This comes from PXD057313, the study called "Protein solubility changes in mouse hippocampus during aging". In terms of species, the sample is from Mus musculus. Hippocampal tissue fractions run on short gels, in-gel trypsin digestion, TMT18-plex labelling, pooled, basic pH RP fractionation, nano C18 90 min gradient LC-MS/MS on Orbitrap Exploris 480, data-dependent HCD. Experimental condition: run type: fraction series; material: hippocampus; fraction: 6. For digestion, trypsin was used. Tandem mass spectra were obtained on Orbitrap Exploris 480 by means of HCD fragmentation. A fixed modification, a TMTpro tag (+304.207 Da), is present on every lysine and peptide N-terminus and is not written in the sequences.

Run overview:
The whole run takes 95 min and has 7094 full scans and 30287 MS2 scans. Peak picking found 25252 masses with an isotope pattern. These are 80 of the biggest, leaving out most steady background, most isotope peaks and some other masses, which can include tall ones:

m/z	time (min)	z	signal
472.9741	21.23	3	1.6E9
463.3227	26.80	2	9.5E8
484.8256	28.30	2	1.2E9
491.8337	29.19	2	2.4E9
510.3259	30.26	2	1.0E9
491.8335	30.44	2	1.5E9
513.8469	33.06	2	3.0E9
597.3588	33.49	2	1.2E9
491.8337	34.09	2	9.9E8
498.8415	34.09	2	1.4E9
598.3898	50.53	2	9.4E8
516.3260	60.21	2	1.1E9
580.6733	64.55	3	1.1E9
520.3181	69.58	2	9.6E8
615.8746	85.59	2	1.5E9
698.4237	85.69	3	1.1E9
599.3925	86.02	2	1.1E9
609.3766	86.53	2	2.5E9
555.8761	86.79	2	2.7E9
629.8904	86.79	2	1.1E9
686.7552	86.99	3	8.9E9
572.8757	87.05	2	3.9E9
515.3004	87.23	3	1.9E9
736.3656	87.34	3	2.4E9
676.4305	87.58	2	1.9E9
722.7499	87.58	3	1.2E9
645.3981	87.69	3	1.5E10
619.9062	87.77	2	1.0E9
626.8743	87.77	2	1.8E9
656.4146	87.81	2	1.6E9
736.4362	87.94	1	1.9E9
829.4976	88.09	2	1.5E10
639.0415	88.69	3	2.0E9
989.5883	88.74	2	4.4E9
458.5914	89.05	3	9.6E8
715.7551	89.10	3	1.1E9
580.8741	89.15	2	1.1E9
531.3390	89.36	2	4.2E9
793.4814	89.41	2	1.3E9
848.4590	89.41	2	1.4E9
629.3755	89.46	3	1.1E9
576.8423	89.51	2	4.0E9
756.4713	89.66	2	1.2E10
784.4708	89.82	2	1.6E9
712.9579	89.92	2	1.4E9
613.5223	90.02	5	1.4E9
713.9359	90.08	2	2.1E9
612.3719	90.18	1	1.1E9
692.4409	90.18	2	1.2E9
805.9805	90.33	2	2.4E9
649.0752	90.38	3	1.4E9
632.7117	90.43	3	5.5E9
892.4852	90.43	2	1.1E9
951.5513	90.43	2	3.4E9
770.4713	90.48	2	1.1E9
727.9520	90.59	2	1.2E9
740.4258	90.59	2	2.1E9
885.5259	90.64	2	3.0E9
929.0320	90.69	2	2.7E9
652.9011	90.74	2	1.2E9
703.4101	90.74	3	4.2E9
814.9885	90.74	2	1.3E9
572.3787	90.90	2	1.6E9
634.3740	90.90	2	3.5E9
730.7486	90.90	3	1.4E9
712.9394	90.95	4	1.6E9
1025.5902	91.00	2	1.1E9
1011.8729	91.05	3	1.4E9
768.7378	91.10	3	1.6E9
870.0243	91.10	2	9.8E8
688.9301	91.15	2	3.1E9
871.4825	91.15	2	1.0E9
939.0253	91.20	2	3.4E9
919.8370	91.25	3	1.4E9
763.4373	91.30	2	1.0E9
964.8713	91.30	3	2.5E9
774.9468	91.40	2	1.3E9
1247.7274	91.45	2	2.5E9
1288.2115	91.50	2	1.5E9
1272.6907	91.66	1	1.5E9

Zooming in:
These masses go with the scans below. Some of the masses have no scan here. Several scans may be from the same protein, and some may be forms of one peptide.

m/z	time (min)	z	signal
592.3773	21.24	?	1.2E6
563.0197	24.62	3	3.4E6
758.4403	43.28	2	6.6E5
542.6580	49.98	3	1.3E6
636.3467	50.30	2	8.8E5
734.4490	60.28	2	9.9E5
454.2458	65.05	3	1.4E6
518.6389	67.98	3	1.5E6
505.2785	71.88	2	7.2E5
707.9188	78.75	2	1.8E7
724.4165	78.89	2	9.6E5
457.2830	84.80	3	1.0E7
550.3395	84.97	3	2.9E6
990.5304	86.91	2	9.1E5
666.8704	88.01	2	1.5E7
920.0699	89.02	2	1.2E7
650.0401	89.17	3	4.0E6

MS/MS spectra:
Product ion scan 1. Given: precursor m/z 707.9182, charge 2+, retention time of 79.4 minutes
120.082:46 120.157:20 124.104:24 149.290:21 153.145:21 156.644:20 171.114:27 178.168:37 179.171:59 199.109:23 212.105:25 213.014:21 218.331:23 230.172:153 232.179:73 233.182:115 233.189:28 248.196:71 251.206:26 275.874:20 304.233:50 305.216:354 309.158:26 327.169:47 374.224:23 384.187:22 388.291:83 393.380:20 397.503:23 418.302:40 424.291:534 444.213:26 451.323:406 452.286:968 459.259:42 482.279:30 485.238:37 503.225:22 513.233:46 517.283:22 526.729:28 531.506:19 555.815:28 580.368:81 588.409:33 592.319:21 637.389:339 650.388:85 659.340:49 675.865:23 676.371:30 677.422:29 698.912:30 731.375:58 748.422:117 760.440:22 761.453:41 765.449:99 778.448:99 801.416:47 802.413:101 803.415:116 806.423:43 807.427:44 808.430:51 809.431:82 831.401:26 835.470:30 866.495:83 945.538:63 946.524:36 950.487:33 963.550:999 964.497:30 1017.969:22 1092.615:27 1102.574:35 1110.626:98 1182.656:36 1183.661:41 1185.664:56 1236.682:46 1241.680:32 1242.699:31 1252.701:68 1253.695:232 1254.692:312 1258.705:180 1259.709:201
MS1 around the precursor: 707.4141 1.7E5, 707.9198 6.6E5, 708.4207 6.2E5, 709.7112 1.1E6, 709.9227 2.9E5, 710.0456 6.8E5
Rank 1: FPTQGEK - near certain
Explained peaks: 120.082 (immonium F), 171.114 (int. PT-28), 199.109 (int. PT), 305.216 (whole tag), 309.158 (int. PTQ-18), 327.169 (int. PTQ), 374.224 (y4-18^2+), 424.291 (a1), 451.323 (y1), 452.286 (b1), 482.279 (y6^2+), 513.233 (int. PTQGE), 580.368 (y2), 637.389 (y3), 650.388 (b3), 698.912 (parent-18^2+), 748.422 (y4-17), 760.440 (b4-18), 765.449 (y4), 778.448 (b4), 835.470 (b5), 866.495 (y5), 945.538 (y6-18), 946.524 (y6-17), 963.550 (y6)

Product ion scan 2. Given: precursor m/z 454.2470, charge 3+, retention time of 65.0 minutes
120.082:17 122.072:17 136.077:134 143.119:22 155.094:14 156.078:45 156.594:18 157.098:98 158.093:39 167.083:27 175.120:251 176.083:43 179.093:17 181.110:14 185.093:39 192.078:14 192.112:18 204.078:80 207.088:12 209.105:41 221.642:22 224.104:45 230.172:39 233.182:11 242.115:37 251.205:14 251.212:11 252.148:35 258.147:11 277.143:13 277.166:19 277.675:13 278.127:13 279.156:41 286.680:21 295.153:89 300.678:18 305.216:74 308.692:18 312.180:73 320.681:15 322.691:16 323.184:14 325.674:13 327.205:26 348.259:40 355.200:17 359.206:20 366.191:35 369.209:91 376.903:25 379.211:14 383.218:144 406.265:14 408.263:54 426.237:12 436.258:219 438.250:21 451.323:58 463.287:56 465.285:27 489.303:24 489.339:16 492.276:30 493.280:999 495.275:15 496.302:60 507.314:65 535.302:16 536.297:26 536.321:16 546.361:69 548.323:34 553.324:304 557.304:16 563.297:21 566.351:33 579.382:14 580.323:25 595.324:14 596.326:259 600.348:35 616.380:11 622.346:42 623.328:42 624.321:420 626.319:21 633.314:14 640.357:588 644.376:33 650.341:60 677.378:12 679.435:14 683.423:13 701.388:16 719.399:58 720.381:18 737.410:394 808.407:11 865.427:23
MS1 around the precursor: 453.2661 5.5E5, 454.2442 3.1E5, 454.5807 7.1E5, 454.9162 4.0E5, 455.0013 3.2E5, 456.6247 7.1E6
Rank 1: MGMPSGLAHR - near certain
Explained peaks: 156.594 (y2^2+), 157.098 (int. PS-28), 158.093 (y1-17), 167.083 (int. PS-18), 175.120 (y1), 181.110 (int. AH-28), 185.093 (int. PS), 192.112 (y3^2+), 209.105 (int. AH), 224.104 (int. PSG-18), 242.115 (int. PSG), 258.147 (int. SGL), 277.166 (y5^2+), 295.153 (y2-17), 305.216 (whole tag), 312.180 (y2), 320.681 (y6^2+), 355.200 (int. PSGL), 366.191 (y3-17), 369.209 (y7^2+), 379.211 (int. GLAH), 383.218 (y3), 408.263 (a1), 426.237 (int. PSGLA), 436.258 (b1), 465.285 (a2), 493.280 (b2), 496.302 (y4), 536.297 (y5-17), 553.324 (y5), 563.297 (int. PSGLAH), 596.326 (a3), 622.346 (y6-18), 623.328 (y6-17), 624.321 (b3), 640.357 (y6), 719.399 (y7-18), 720.381 (y7-17), 737.410 (y7), 808.407 (b5), 865.427 (b6)

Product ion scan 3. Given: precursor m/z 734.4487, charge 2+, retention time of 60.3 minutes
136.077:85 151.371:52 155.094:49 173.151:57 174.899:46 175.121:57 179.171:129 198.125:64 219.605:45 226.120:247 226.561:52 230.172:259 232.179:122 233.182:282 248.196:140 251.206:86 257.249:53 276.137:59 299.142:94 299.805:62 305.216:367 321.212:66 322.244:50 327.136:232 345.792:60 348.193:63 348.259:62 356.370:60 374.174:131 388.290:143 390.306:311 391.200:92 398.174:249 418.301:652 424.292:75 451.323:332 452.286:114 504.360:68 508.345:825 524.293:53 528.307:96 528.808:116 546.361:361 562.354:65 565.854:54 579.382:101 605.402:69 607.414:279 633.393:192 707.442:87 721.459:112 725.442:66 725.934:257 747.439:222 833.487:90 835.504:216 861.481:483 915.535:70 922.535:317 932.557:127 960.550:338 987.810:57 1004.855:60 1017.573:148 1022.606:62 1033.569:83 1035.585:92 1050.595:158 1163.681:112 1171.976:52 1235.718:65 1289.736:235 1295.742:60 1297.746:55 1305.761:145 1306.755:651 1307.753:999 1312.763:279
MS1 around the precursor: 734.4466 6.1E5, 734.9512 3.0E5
Rank 1: LQSNNVGK - near certain
Explained peaks: 305.216 (whole tag), 390.306 (a1), 418.301 (b1), 451.323 (y1), 508.345 (y2), 546.361 (b2), 605.402 (a3), 607.414 (y3), 633.393 (b3), 721.459 (y4), 725.442 (parent-18^2+), 725.934 (parent-17^2+), 747.439 (b4), 833.487 (a5), 835.504 (y5), 861.481 (b5), 922.535 (y6), 932.557 (a6), 960.550 (b6), 1017.573 (b7), 1033.569 (y7-17), 1050.595 (y7)

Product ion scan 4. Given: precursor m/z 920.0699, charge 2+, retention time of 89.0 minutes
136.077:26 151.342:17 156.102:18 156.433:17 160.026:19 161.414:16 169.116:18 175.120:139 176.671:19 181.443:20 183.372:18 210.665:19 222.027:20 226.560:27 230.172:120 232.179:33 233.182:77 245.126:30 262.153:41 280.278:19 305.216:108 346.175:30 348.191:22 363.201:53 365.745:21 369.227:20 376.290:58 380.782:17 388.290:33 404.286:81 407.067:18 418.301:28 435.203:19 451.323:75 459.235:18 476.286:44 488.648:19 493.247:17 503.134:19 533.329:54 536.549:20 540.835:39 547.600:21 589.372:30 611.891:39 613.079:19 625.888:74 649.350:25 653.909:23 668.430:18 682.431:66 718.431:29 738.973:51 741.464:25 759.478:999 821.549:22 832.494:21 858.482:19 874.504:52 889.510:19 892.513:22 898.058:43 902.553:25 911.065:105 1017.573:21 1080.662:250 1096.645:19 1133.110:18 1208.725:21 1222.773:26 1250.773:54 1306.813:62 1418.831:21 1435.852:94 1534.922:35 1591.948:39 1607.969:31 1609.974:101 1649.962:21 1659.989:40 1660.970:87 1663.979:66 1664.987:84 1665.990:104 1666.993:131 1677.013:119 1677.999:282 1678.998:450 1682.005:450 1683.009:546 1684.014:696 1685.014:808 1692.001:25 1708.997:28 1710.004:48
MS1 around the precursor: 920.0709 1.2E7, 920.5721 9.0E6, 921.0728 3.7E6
Rank 1: VEKDGLILTSR - near certain
Explained peaks: 175.120 (y1), 245.126 (y2-17), 262.153 (y2), 305.216 (whole tag), 346.175 (y3-17), 363.201 (y3), 376.290 (a1), 404.286 (b1), 476.286 (y4), 533.329 (b2), 589.372 (y5), 625.888 (b6^2+), 653.909 (y9^2+), 682.431 (b7^2+), 718.431 (y10^2+), 738.973 (b8^2+), 741.464 (y7-18), 759.478 (y7), 874.504 (y8), 911.065 (parent-18^2+), 1080.662 (b4), 1222.773 (a6), 1250.773 (b6), 1306.813 (y9), 1418.831 (y10-17), 1435.852 (y10)

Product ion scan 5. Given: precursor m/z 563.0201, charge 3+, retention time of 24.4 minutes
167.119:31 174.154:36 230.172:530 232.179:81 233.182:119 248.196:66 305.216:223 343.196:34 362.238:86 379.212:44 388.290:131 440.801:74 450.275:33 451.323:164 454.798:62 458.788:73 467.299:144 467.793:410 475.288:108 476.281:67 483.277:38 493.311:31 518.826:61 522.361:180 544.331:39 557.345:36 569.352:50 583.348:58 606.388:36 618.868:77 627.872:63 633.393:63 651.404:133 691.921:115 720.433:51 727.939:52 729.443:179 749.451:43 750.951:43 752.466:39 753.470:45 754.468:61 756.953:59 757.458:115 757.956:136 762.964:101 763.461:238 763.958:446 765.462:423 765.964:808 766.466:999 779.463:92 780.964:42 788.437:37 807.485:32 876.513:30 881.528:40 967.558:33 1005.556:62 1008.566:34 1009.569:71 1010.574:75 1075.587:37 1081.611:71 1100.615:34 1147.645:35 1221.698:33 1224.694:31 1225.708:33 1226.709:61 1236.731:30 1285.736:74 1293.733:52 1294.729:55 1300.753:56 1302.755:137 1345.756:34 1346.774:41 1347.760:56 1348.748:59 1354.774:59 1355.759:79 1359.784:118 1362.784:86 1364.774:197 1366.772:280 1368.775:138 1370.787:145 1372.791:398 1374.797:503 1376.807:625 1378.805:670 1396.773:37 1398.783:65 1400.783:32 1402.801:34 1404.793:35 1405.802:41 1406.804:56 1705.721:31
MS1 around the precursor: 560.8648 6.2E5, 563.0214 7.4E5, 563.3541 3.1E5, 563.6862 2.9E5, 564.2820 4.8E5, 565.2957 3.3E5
Rank 1: GNKQEAK - very likely
Explained peaks: 305.216 (whole tag), 362.238 (b1), 451.323 (y1), 454.798 (b3^2+), 476.281 (b2), 518.826 (b4^2+), 522.361 (y2), 557.345 (parent-17^3+), 583.348 (b5^2+), 606.388 (y5^2+), 618.868 (b6^2+), 633.393 (y3-18), 651.404 (y3), 779.463 (y4), 1236.731 (b6)

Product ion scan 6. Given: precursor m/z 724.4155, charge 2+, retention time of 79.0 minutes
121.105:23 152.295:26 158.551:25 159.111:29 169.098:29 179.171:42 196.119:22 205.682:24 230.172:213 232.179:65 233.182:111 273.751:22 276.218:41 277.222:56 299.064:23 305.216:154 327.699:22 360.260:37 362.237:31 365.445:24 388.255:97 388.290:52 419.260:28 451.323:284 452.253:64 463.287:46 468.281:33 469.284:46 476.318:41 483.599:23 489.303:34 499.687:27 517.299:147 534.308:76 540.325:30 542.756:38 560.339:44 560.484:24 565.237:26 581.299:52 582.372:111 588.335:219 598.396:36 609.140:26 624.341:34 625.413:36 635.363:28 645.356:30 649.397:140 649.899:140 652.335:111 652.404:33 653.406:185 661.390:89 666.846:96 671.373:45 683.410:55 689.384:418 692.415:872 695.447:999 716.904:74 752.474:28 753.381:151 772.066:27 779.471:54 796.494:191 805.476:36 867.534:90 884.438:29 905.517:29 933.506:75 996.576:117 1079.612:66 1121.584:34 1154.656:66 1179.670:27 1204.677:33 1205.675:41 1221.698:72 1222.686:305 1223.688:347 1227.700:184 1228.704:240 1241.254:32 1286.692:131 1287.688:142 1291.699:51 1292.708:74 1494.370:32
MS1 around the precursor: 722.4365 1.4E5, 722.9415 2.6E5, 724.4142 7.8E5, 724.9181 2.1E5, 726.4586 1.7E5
Rank 1: M[Oxidation]EATPFK - near certain
Explained peaks: 305.216 (whole tag), 451.323 (y1), 452.253 (b1), 517.299 (b2-64), 581.299 (b2), 588.335 (b3-64), 598.396 (y2), 624.341 (a3), 652.335 (b3), 689.384 (b4-64), 692.415 (parent-64^2+), 695.447 (y3), 753.381 (b4), 779.471 (y4-17), 796.494 (y4), 867.534 (y5), 933.506 (b6-64), 996.576 (y6)

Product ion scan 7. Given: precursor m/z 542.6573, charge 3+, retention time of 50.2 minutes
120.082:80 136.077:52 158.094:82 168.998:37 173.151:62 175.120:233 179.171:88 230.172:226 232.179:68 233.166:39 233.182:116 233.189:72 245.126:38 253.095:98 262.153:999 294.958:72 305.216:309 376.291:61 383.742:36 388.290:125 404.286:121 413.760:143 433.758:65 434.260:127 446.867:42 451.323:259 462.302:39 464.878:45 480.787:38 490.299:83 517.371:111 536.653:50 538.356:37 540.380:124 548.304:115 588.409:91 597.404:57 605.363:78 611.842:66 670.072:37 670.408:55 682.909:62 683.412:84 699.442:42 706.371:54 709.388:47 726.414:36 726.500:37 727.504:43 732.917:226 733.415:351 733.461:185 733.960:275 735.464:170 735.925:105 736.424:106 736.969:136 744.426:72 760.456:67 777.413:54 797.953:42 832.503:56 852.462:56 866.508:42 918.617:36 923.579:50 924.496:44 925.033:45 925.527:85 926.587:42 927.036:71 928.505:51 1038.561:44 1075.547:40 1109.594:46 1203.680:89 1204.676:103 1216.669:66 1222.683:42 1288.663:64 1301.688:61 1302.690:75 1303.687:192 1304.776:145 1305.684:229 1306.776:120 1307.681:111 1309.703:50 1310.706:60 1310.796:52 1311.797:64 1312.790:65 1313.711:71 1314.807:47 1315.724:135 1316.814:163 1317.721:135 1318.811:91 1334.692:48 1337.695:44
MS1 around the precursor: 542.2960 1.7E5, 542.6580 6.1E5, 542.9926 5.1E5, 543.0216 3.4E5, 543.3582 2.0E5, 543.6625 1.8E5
Rank 1: VLAGDKGDSR - near certain
Explained peaks: 158.094 (y1-17), 175.120 (y1), 245.126 (y2-17), 262.153 (y2), 305.216 (whole tag), 376.291 (a1), 404.286 (b1), 433.758 (y5^2+), 517.371 (b2), 536.653 (parent-18^3+), 588.409 (b3), 605.363 (int. GDK), 611.842 (y9^2+), 682.909 (b8^2+), 683.412 (b8^2+ 13C), 760.456 (b5), 866.508 (y5), 1038.561 (y7), 1109.594 (y8), 1204.676 (y9-18), 1222.683 (y9)

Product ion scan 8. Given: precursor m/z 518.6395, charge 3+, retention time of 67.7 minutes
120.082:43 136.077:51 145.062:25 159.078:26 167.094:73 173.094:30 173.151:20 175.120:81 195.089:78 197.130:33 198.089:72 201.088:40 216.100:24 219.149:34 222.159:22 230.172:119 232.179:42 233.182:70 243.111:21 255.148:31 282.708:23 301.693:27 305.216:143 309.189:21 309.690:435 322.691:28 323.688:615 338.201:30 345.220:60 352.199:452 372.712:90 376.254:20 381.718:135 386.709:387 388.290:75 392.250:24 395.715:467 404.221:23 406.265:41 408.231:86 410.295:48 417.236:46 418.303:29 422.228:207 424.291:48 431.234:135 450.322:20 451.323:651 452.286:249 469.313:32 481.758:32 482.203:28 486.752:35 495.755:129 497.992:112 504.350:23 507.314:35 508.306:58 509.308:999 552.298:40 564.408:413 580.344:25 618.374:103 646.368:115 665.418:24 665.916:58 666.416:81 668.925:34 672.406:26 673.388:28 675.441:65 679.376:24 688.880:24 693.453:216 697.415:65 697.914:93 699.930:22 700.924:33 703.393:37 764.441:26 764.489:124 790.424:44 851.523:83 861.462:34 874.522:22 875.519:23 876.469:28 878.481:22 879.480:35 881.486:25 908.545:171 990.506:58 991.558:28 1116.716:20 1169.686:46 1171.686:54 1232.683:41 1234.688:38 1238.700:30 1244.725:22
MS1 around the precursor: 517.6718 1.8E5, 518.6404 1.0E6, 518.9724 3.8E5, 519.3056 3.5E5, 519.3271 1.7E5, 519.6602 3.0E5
Rank 1: FGHGSAELK - near certain
Explained peaks: 120.082 (immonium F), 145.062 (int. GS), 159.078 (int. SA), 167.094 (int. GH-28), 173.094 (int. AE-28), 195.089 (int. GH), 198.089 (int. GSA-18), 201.088 (int. AE), 216.100 (int. GSA), 282.708 (y2^2+), 305.216 (whole tag), 323.688 (b3^2+), 352.199 (b4^2+), 386.709 (b5-18^2+), 395.715 (b5^2+), 422.228 (b6-18^2+), 424.291 (a1), 431.234 (b6^2+), 451.323 (y1), 452.286 (b1), 486.752 (b7-18^2+), 495.755 (b7^2+), 509.308 (b2), 552.298 (b8^2+), 564.408 (y2), 618.374 (a3), 646.368 (b3), 675.441 (y3-18), 693.453 (y3), 703.393 (b4), 764.489 (y4), 790.424 (b5), 851.523 (y5), 861.462 (b6), 908.545 (y6), 990.506 (b7)

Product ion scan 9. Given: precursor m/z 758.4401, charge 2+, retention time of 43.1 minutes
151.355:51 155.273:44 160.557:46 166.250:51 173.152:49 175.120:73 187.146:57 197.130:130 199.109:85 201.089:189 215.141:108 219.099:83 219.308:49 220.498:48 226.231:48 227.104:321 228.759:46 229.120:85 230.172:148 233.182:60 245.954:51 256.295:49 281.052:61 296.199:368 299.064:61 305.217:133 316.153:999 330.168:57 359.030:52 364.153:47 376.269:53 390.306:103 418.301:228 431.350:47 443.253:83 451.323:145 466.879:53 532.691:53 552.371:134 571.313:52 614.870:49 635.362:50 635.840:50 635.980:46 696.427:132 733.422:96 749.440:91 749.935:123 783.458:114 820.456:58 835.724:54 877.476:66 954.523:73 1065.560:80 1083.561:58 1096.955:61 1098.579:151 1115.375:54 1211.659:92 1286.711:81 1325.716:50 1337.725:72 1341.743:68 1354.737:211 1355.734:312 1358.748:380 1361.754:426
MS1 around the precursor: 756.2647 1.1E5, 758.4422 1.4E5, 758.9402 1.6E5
Rank 1: LGSGNSGSTK - near certain
Explained peaks: 305.217 (whole tag), 390.306 (a1), 418.301 (b1), 451.323 (y1), 552.371 (y2), 696.427 (y4), 733.422 (b5), 749.440 (parent-18^2+), 749.935 (parent-17^2+), 783.458 (y5), 820.456 (b6), 877.476 (b7), 954.523 (y7), 1065.560 (b9), 1098.579 (y9)

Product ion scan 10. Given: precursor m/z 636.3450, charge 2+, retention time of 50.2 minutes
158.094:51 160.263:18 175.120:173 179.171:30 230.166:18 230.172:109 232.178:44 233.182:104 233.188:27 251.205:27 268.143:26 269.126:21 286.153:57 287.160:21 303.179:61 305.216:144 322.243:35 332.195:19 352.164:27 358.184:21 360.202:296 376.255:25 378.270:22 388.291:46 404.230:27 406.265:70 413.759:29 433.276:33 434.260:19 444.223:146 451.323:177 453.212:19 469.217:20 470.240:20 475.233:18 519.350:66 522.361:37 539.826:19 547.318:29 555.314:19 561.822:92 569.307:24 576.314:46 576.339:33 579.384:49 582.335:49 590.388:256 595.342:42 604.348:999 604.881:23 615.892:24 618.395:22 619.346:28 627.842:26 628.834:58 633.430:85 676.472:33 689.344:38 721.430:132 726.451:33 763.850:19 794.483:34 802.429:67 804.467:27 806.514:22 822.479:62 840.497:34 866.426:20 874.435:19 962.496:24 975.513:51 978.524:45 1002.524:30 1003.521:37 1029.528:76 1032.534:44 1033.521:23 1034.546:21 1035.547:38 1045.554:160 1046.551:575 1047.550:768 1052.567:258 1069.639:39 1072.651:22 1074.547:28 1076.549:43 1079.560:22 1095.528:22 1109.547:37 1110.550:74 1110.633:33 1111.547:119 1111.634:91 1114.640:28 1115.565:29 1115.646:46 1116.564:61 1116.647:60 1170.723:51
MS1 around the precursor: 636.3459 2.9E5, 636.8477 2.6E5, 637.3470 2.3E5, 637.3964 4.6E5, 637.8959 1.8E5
Rank 1: TLAMTM[Oxidation]QR - very likely
Explained peaks: 158.094 (y1-17), 175.120 (y1), 286.153 (y2-17), 303.179 (y2), 305.216 (whole tag), 378.270 (a1), 406.265 (b1), 519.350 (b2), 590.388 (b3), 604.348 (parent-64^2+), 689.344 (y6-64), 721.430 (b4), 794.483 (a5), 802.429 (y7-64), 804.467 (b5-18), 822.479 (b5), 866.426 (y7), 1079.560 (b7-18)

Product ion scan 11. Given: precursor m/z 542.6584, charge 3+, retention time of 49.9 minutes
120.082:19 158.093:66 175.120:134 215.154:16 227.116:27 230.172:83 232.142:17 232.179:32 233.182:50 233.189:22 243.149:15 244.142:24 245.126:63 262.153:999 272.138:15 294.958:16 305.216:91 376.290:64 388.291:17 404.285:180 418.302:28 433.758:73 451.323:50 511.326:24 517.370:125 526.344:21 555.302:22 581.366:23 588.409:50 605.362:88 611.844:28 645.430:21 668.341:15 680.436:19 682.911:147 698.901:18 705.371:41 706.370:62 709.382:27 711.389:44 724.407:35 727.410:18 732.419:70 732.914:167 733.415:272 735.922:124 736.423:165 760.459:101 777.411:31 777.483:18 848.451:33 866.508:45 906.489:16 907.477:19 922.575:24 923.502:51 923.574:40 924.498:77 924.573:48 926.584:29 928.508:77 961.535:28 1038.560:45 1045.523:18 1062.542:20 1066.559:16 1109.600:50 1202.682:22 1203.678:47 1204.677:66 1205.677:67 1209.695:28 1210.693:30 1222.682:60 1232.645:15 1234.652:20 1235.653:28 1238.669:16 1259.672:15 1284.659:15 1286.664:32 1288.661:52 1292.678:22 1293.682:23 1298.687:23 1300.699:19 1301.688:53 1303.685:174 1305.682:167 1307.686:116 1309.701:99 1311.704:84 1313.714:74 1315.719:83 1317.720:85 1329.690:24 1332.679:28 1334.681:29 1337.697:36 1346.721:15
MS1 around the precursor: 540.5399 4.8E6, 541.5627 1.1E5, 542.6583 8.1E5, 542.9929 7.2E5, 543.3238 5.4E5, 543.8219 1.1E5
Same precursor as scan 7 and at about the same time. Recurring here: that scan's y1, y2, y5, y5^2+, y7, y8, y9 and y9^2+.
Rank 1: VLAGDKGDSR - near certain
Explained peaks: 158.093 (y1-17), 175.120 (y1), 244.142 (y2-18), 245.126 (y2-17), 262.153 (y2), 305.216 (whole tag), 376.290 (a1), 404.285 (b1), 433.758 (y5^2+), 517.370 (b2), 555.302 (y8^2+), 588.409 (b3), 605.362 (int. GDK), 611.844 (y9^2+), 645.430 (b4), 682.911 (b8^2+), 760.459 (b5), 866.508 (y5), 1038.560 (y7), 1109.600 (y8), 1204.677 (y9-18), 1205.677 (y9-18 13C), 1222.682 (y9)

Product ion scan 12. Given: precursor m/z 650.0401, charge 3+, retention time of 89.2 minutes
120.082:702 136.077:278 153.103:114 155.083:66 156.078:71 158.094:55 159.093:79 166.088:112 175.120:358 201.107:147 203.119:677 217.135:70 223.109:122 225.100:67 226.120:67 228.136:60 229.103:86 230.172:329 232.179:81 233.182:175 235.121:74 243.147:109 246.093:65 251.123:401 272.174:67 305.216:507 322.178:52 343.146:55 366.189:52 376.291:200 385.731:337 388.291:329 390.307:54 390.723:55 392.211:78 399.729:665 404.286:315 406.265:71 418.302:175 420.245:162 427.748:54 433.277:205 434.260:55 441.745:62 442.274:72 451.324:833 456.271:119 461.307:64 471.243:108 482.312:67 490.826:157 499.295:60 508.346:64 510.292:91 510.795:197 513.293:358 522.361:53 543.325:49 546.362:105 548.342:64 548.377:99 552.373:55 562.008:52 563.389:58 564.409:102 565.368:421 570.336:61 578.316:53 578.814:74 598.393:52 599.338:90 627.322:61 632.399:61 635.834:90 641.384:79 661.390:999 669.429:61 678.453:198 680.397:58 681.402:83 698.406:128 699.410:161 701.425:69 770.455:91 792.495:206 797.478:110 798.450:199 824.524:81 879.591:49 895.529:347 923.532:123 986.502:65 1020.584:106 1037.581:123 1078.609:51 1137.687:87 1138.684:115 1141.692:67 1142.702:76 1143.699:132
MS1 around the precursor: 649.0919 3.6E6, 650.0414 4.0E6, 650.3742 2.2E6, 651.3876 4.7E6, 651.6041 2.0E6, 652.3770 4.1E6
Rank 1: QLDHINMNINK - near certain
Explained peaks: 305.216 (whole tag), 390.723 (b4-18^2+), 399.729 (b4^2+), 433.277 (b1), 451.324 (y1), 456.271 (b5^2+), 513.293 (b6^2+), 546.362 (b2), 548.342 (y2-17), 565.368 (y2), 578.814 (b7^2+), 627.322 (b8-17^2+), 635.834 (b8^2+), 661.390 (b3), 678.453 (y3), 770.455 (a4), 792.495 (y4), 798.450 (b4), 923.532 (y5), 1037.581 (y6)

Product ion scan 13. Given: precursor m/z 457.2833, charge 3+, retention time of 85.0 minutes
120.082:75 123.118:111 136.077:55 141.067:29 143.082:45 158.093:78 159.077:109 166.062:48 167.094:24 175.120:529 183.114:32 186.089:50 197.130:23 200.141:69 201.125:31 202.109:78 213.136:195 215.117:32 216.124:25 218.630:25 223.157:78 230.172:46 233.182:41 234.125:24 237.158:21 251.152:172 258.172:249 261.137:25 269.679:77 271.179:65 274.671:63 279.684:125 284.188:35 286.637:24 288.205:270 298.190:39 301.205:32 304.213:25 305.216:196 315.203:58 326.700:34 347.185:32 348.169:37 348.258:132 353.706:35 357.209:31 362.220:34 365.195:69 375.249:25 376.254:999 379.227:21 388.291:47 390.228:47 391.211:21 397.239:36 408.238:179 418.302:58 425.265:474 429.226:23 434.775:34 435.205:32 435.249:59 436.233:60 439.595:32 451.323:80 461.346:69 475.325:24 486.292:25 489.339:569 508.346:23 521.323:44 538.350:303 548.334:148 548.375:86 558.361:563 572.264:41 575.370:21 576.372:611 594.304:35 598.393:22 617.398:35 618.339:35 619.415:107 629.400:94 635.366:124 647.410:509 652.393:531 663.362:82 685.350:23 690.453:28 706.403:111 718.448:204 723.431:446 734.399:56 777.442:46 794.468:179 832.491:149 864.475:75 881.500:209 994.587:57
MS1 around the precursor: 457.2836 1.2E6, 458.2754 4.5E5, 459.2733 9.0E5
Rank 1: AISAANLHLR - near certain
Explained peaks: 141.067 (int. SA-18), 143.082 (int. AA), 158.093 (y1-17), 159.077 (int. SA), 175.120 (y1), 183.114 (int. IS-18), 186.089 (int. AN), 201.125 (int. IS), 213.136 (y3^2+), 223.157 (int. LH-28), 251.152 (int. LH), 269.679 (y4^2+), 271.179 (y2-17), 288.205 (y2), 305.216 (whole tag), 326.700 (y5^2+), 348.258 (a1), 353.706 (y6-17^2+), 362.220 (y6^2+), 365.195 (int. NLH), 376.254 (b1), 408.238 (y3-17), 425.265 (y3), 436.233 (int. ANLH), 461.346 (a2), 489.339 (b2), 521.323 (y4-17), 538.350 (y4), 548.375 (a3), 558.361 (b3-18), 576.372 (b3), 619.415 (a4), 629.400 (b4-18), 635.366 (y5-17), 647.410 (b4), 652.393 (y5), 690.453 (a5), 706.403 (y6-17), 718.448 (b5), 723.431 (y6), 777.442 (y7-17), 794.468 (y7), 832.491 (b6), 864.475 (y8-17), 881.500 (y8), 994.587 (y9)

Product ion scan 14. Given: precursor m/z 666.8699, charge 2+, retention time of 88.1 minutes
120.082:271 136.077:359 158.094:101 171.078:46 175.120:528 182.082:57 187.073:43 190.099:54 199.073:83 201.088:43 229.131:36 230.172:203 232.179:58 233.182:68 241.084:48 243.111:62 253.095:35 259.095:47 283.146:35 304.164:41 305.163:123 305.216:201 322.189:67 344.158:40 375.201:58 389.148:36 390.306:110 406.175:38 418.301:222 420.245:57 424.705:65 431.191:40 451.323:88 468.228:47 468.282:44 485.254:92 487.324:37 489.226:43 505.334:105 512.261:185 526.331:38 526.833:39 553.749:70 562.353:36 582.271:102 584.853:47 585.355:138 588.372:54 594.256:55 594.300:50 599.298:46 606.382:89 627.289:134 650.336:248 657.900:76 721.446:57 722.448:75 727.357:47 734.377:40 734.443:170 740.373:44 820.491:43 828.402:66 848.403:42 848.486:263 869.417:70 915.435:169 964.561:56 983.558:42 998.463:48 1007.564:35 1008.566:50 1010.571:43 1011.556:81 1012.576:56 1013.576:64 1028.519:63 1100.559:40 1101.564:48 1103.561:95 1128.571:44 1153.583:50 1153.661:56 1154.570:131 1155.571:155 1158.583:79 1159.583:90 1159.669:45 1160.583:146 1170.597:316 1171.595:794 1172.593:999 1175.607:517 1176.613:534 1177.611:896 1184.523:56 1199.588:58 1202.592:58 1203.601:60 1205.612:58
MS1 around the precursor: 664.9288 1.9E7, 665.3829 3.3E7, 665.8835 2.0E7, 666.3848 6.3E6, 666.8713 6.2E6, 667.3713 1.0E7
Rank 1: LSTQNYFR - near certain
Explained peaks: 120.082 (immonium F), 136.077 (immonium Y), 158.094 (y1-17), 175.120 (y1), 305.163 (y2-17), 305.216 (whole tag), 322.189 (y2), 344.158 (int. TQN), 390.306 (a1), 406.175 (int. QNY), 418.301 (b1), 431.191 (int. STQN), 468.228 (y3-17), 485.254 (y3), 487.324 (b2-18), 505.334 (b2), 582.271 (y4-17), 588.372 (b3-18), 599.298 (y4), 606.382 (b3), 727.357 (y5), 734.443 (b4), 820.491 (a5), 828.402 (y6), 848.486 (b5), 915.435 (y7), 983.558 (a6), 1011.556 (b6)

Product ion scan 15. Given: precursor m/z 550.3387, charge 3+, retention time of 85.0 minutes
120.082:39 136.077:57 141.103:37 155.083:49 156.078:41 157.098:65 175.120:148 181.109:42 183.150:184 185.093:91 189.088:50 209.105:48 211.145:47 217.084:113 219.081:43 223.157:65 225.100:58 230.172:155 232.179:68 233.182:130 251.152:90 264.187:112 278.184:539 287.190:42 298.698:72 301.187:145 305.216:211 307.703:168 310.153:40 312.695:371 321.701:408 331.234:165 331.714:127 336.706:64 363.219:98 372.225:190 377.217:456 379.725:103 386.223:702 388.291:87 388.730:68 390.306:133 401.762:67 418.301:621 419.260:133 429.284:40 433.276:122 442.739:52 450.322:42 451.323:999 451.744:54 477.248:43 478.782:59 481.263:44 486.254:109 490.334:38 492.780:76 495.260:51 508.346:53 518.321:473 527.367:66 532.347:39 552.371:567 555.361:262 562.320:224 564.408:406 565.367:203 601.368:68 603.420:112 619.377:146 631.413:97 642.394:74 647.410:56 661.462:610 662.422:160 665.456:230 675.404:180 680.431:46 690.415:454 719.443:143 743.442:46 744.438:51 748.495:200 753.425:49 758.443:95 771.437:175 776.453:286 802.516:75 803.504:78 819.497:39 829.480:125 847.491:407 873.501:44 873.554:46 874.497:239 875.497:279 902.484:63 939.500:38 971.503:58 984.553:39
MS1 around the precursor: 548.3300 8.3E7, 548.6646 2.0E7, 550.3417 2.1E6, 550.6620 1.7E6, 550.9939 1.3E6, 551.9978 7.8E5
Rank 1: QELTAHLTK - near certain
Explained peaks: 305.216 (whole tag), 310.153 (int. TAH), 401.762 (y4^2+), 433.276 (b1), 451.323 (y1), 492.780 (b6^2+), 552.371 (y2), 562.320 (b2), 647.410 (a3), 665.456 (y3), 675.404 (b3), 758.443 (b4-18), 776.453 (b4), 802.516 (y4), 819.497 (a5), 829.480 (b5-18), 847.491 (b5), 873.554 (y5), 984.553 (b6)
Probable second peptide in the scan: IHSEMSPLK, 3+, precursor 550.66. Ions: 555.361 (b2), 564.408 (y2), 642.394 (b3), 661.462 (y3), 748.495 (y4), 771.437 (b4), 902.484 (b5)

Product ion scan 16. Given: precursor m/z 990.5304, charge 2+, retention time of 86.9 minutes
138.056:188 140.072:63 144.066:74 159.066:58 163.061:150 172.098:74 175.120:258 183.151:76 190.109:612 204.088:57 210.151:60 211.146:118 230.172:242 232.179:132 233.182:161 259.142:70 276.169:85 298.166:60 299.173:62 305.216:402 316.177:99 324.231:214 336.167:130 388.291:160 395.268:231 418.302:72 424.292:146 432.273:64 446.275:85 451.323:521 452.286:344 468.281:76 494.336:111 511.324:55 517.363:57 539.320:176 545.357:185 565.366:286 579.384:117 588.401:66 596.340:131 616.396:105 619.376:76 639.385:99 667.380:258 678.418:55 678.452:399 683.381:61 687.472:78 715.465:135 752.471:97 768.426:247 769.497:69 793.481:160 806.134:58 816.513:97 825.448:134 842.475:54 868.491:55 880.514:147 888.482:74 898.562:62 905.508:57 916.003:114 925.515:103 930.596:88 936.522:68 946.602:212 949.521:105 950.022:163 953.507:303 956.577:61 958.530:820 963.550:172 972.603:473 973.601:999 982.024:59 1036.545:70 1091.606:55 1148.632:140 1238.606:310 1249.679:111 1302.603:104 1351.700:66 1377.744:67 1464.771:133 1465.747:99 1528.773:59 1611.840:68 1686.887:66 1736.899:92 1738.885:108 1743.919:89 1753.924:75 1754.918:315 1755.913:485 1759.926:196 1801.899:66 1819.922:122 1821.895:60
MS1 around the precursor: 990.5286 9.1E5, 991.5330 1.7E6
Rank 1: FSGATGQM[Oxidation]SDLNK - near certain
Explained peaks: 305.216 (whole tag), 424.292 (a1), 451.323 (y1), 452.286 (b1), 511.324 (a2), 539.320 (b2), 565.366 (y2), 596.340 (b3), 639.385 (a4), 667.380 (b4), 678.452 (y3), 768.426 (b5), 793.481 (y4), 825.448 (b6), 880.514 (y5), 925.515 (a7), 953.507 (b7), 958.530 (parent-64^2+), 963.550 (y6-64), 982.024 (parent-17^2+), 1036.545 (b8-64), 1091.606 (y7-64), 1148.632 (y8-64), 1238.606 (b10-64), 1249.679 (y9-64), 1302.603 (b10), 1377.744 (y11-64), 1464.771 (y12-64), 1528.773 (y12)

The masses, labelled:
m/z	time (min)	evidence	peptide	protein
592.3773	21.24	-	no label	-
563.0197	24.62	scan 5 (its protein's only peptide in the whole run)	GNKQEAK	Glrx3 (rests on one peptide)
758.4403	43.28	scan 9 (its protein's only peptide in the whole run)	LGSGNSGSTK	Mtus2 (rests on one peptide)
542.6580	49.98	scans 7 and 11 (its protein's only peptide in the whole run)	VLAGDKGDSR	Traf3ip1 (rests on one peptide)
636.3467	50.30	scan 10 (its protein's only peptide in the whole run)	TLAMTM[Oxidation]QR	Phactr1 (rests on one peptide)
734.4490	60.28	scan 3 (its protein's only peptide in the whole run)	LQSNNVGK	Eml5 (rests on one peptide)
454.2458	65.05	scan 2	MGMPSGLAHR	Pycr3
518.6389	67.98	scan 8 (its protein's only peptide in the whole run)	FGHGSAELK	Enc1 (rests on one peptide)
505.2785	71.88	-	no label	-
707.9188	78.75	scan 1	FPTQGEK	Pi4ka
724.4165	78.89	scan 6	M[Oxidation]EATPFK	Pi4ka
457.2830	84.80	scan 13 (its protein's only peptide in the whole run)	AISAANLHLR	Prpf8 (rests on one peptide)
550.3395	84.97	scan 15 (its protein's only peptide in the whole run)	QELTAHLTK	Rundc3b (rests on one peptide)
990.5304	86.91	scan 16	FSGATGQM[Oxidation]SDLNK	Pi4ka
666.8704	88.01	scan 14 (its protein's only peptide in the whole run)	LSTQNYFR	Unc5a (rests on one peptide)
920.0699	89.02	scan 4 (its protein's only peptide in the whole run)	VEKDGLILTSR	Park7 (rests on one peptide)
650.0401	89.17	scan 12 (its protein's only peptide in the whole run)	QLDHINMNINK	Erbin (rests on one peptide)

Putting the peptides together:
- Scans 1, 6 and 16: 3 peptides of Phosphatidylinositol 4-kinase alpha (Pi4ka, E9Q3L2). These scans cover residues 1162-1174, 1395-1401 and 2011-2017 of its 2105 residues.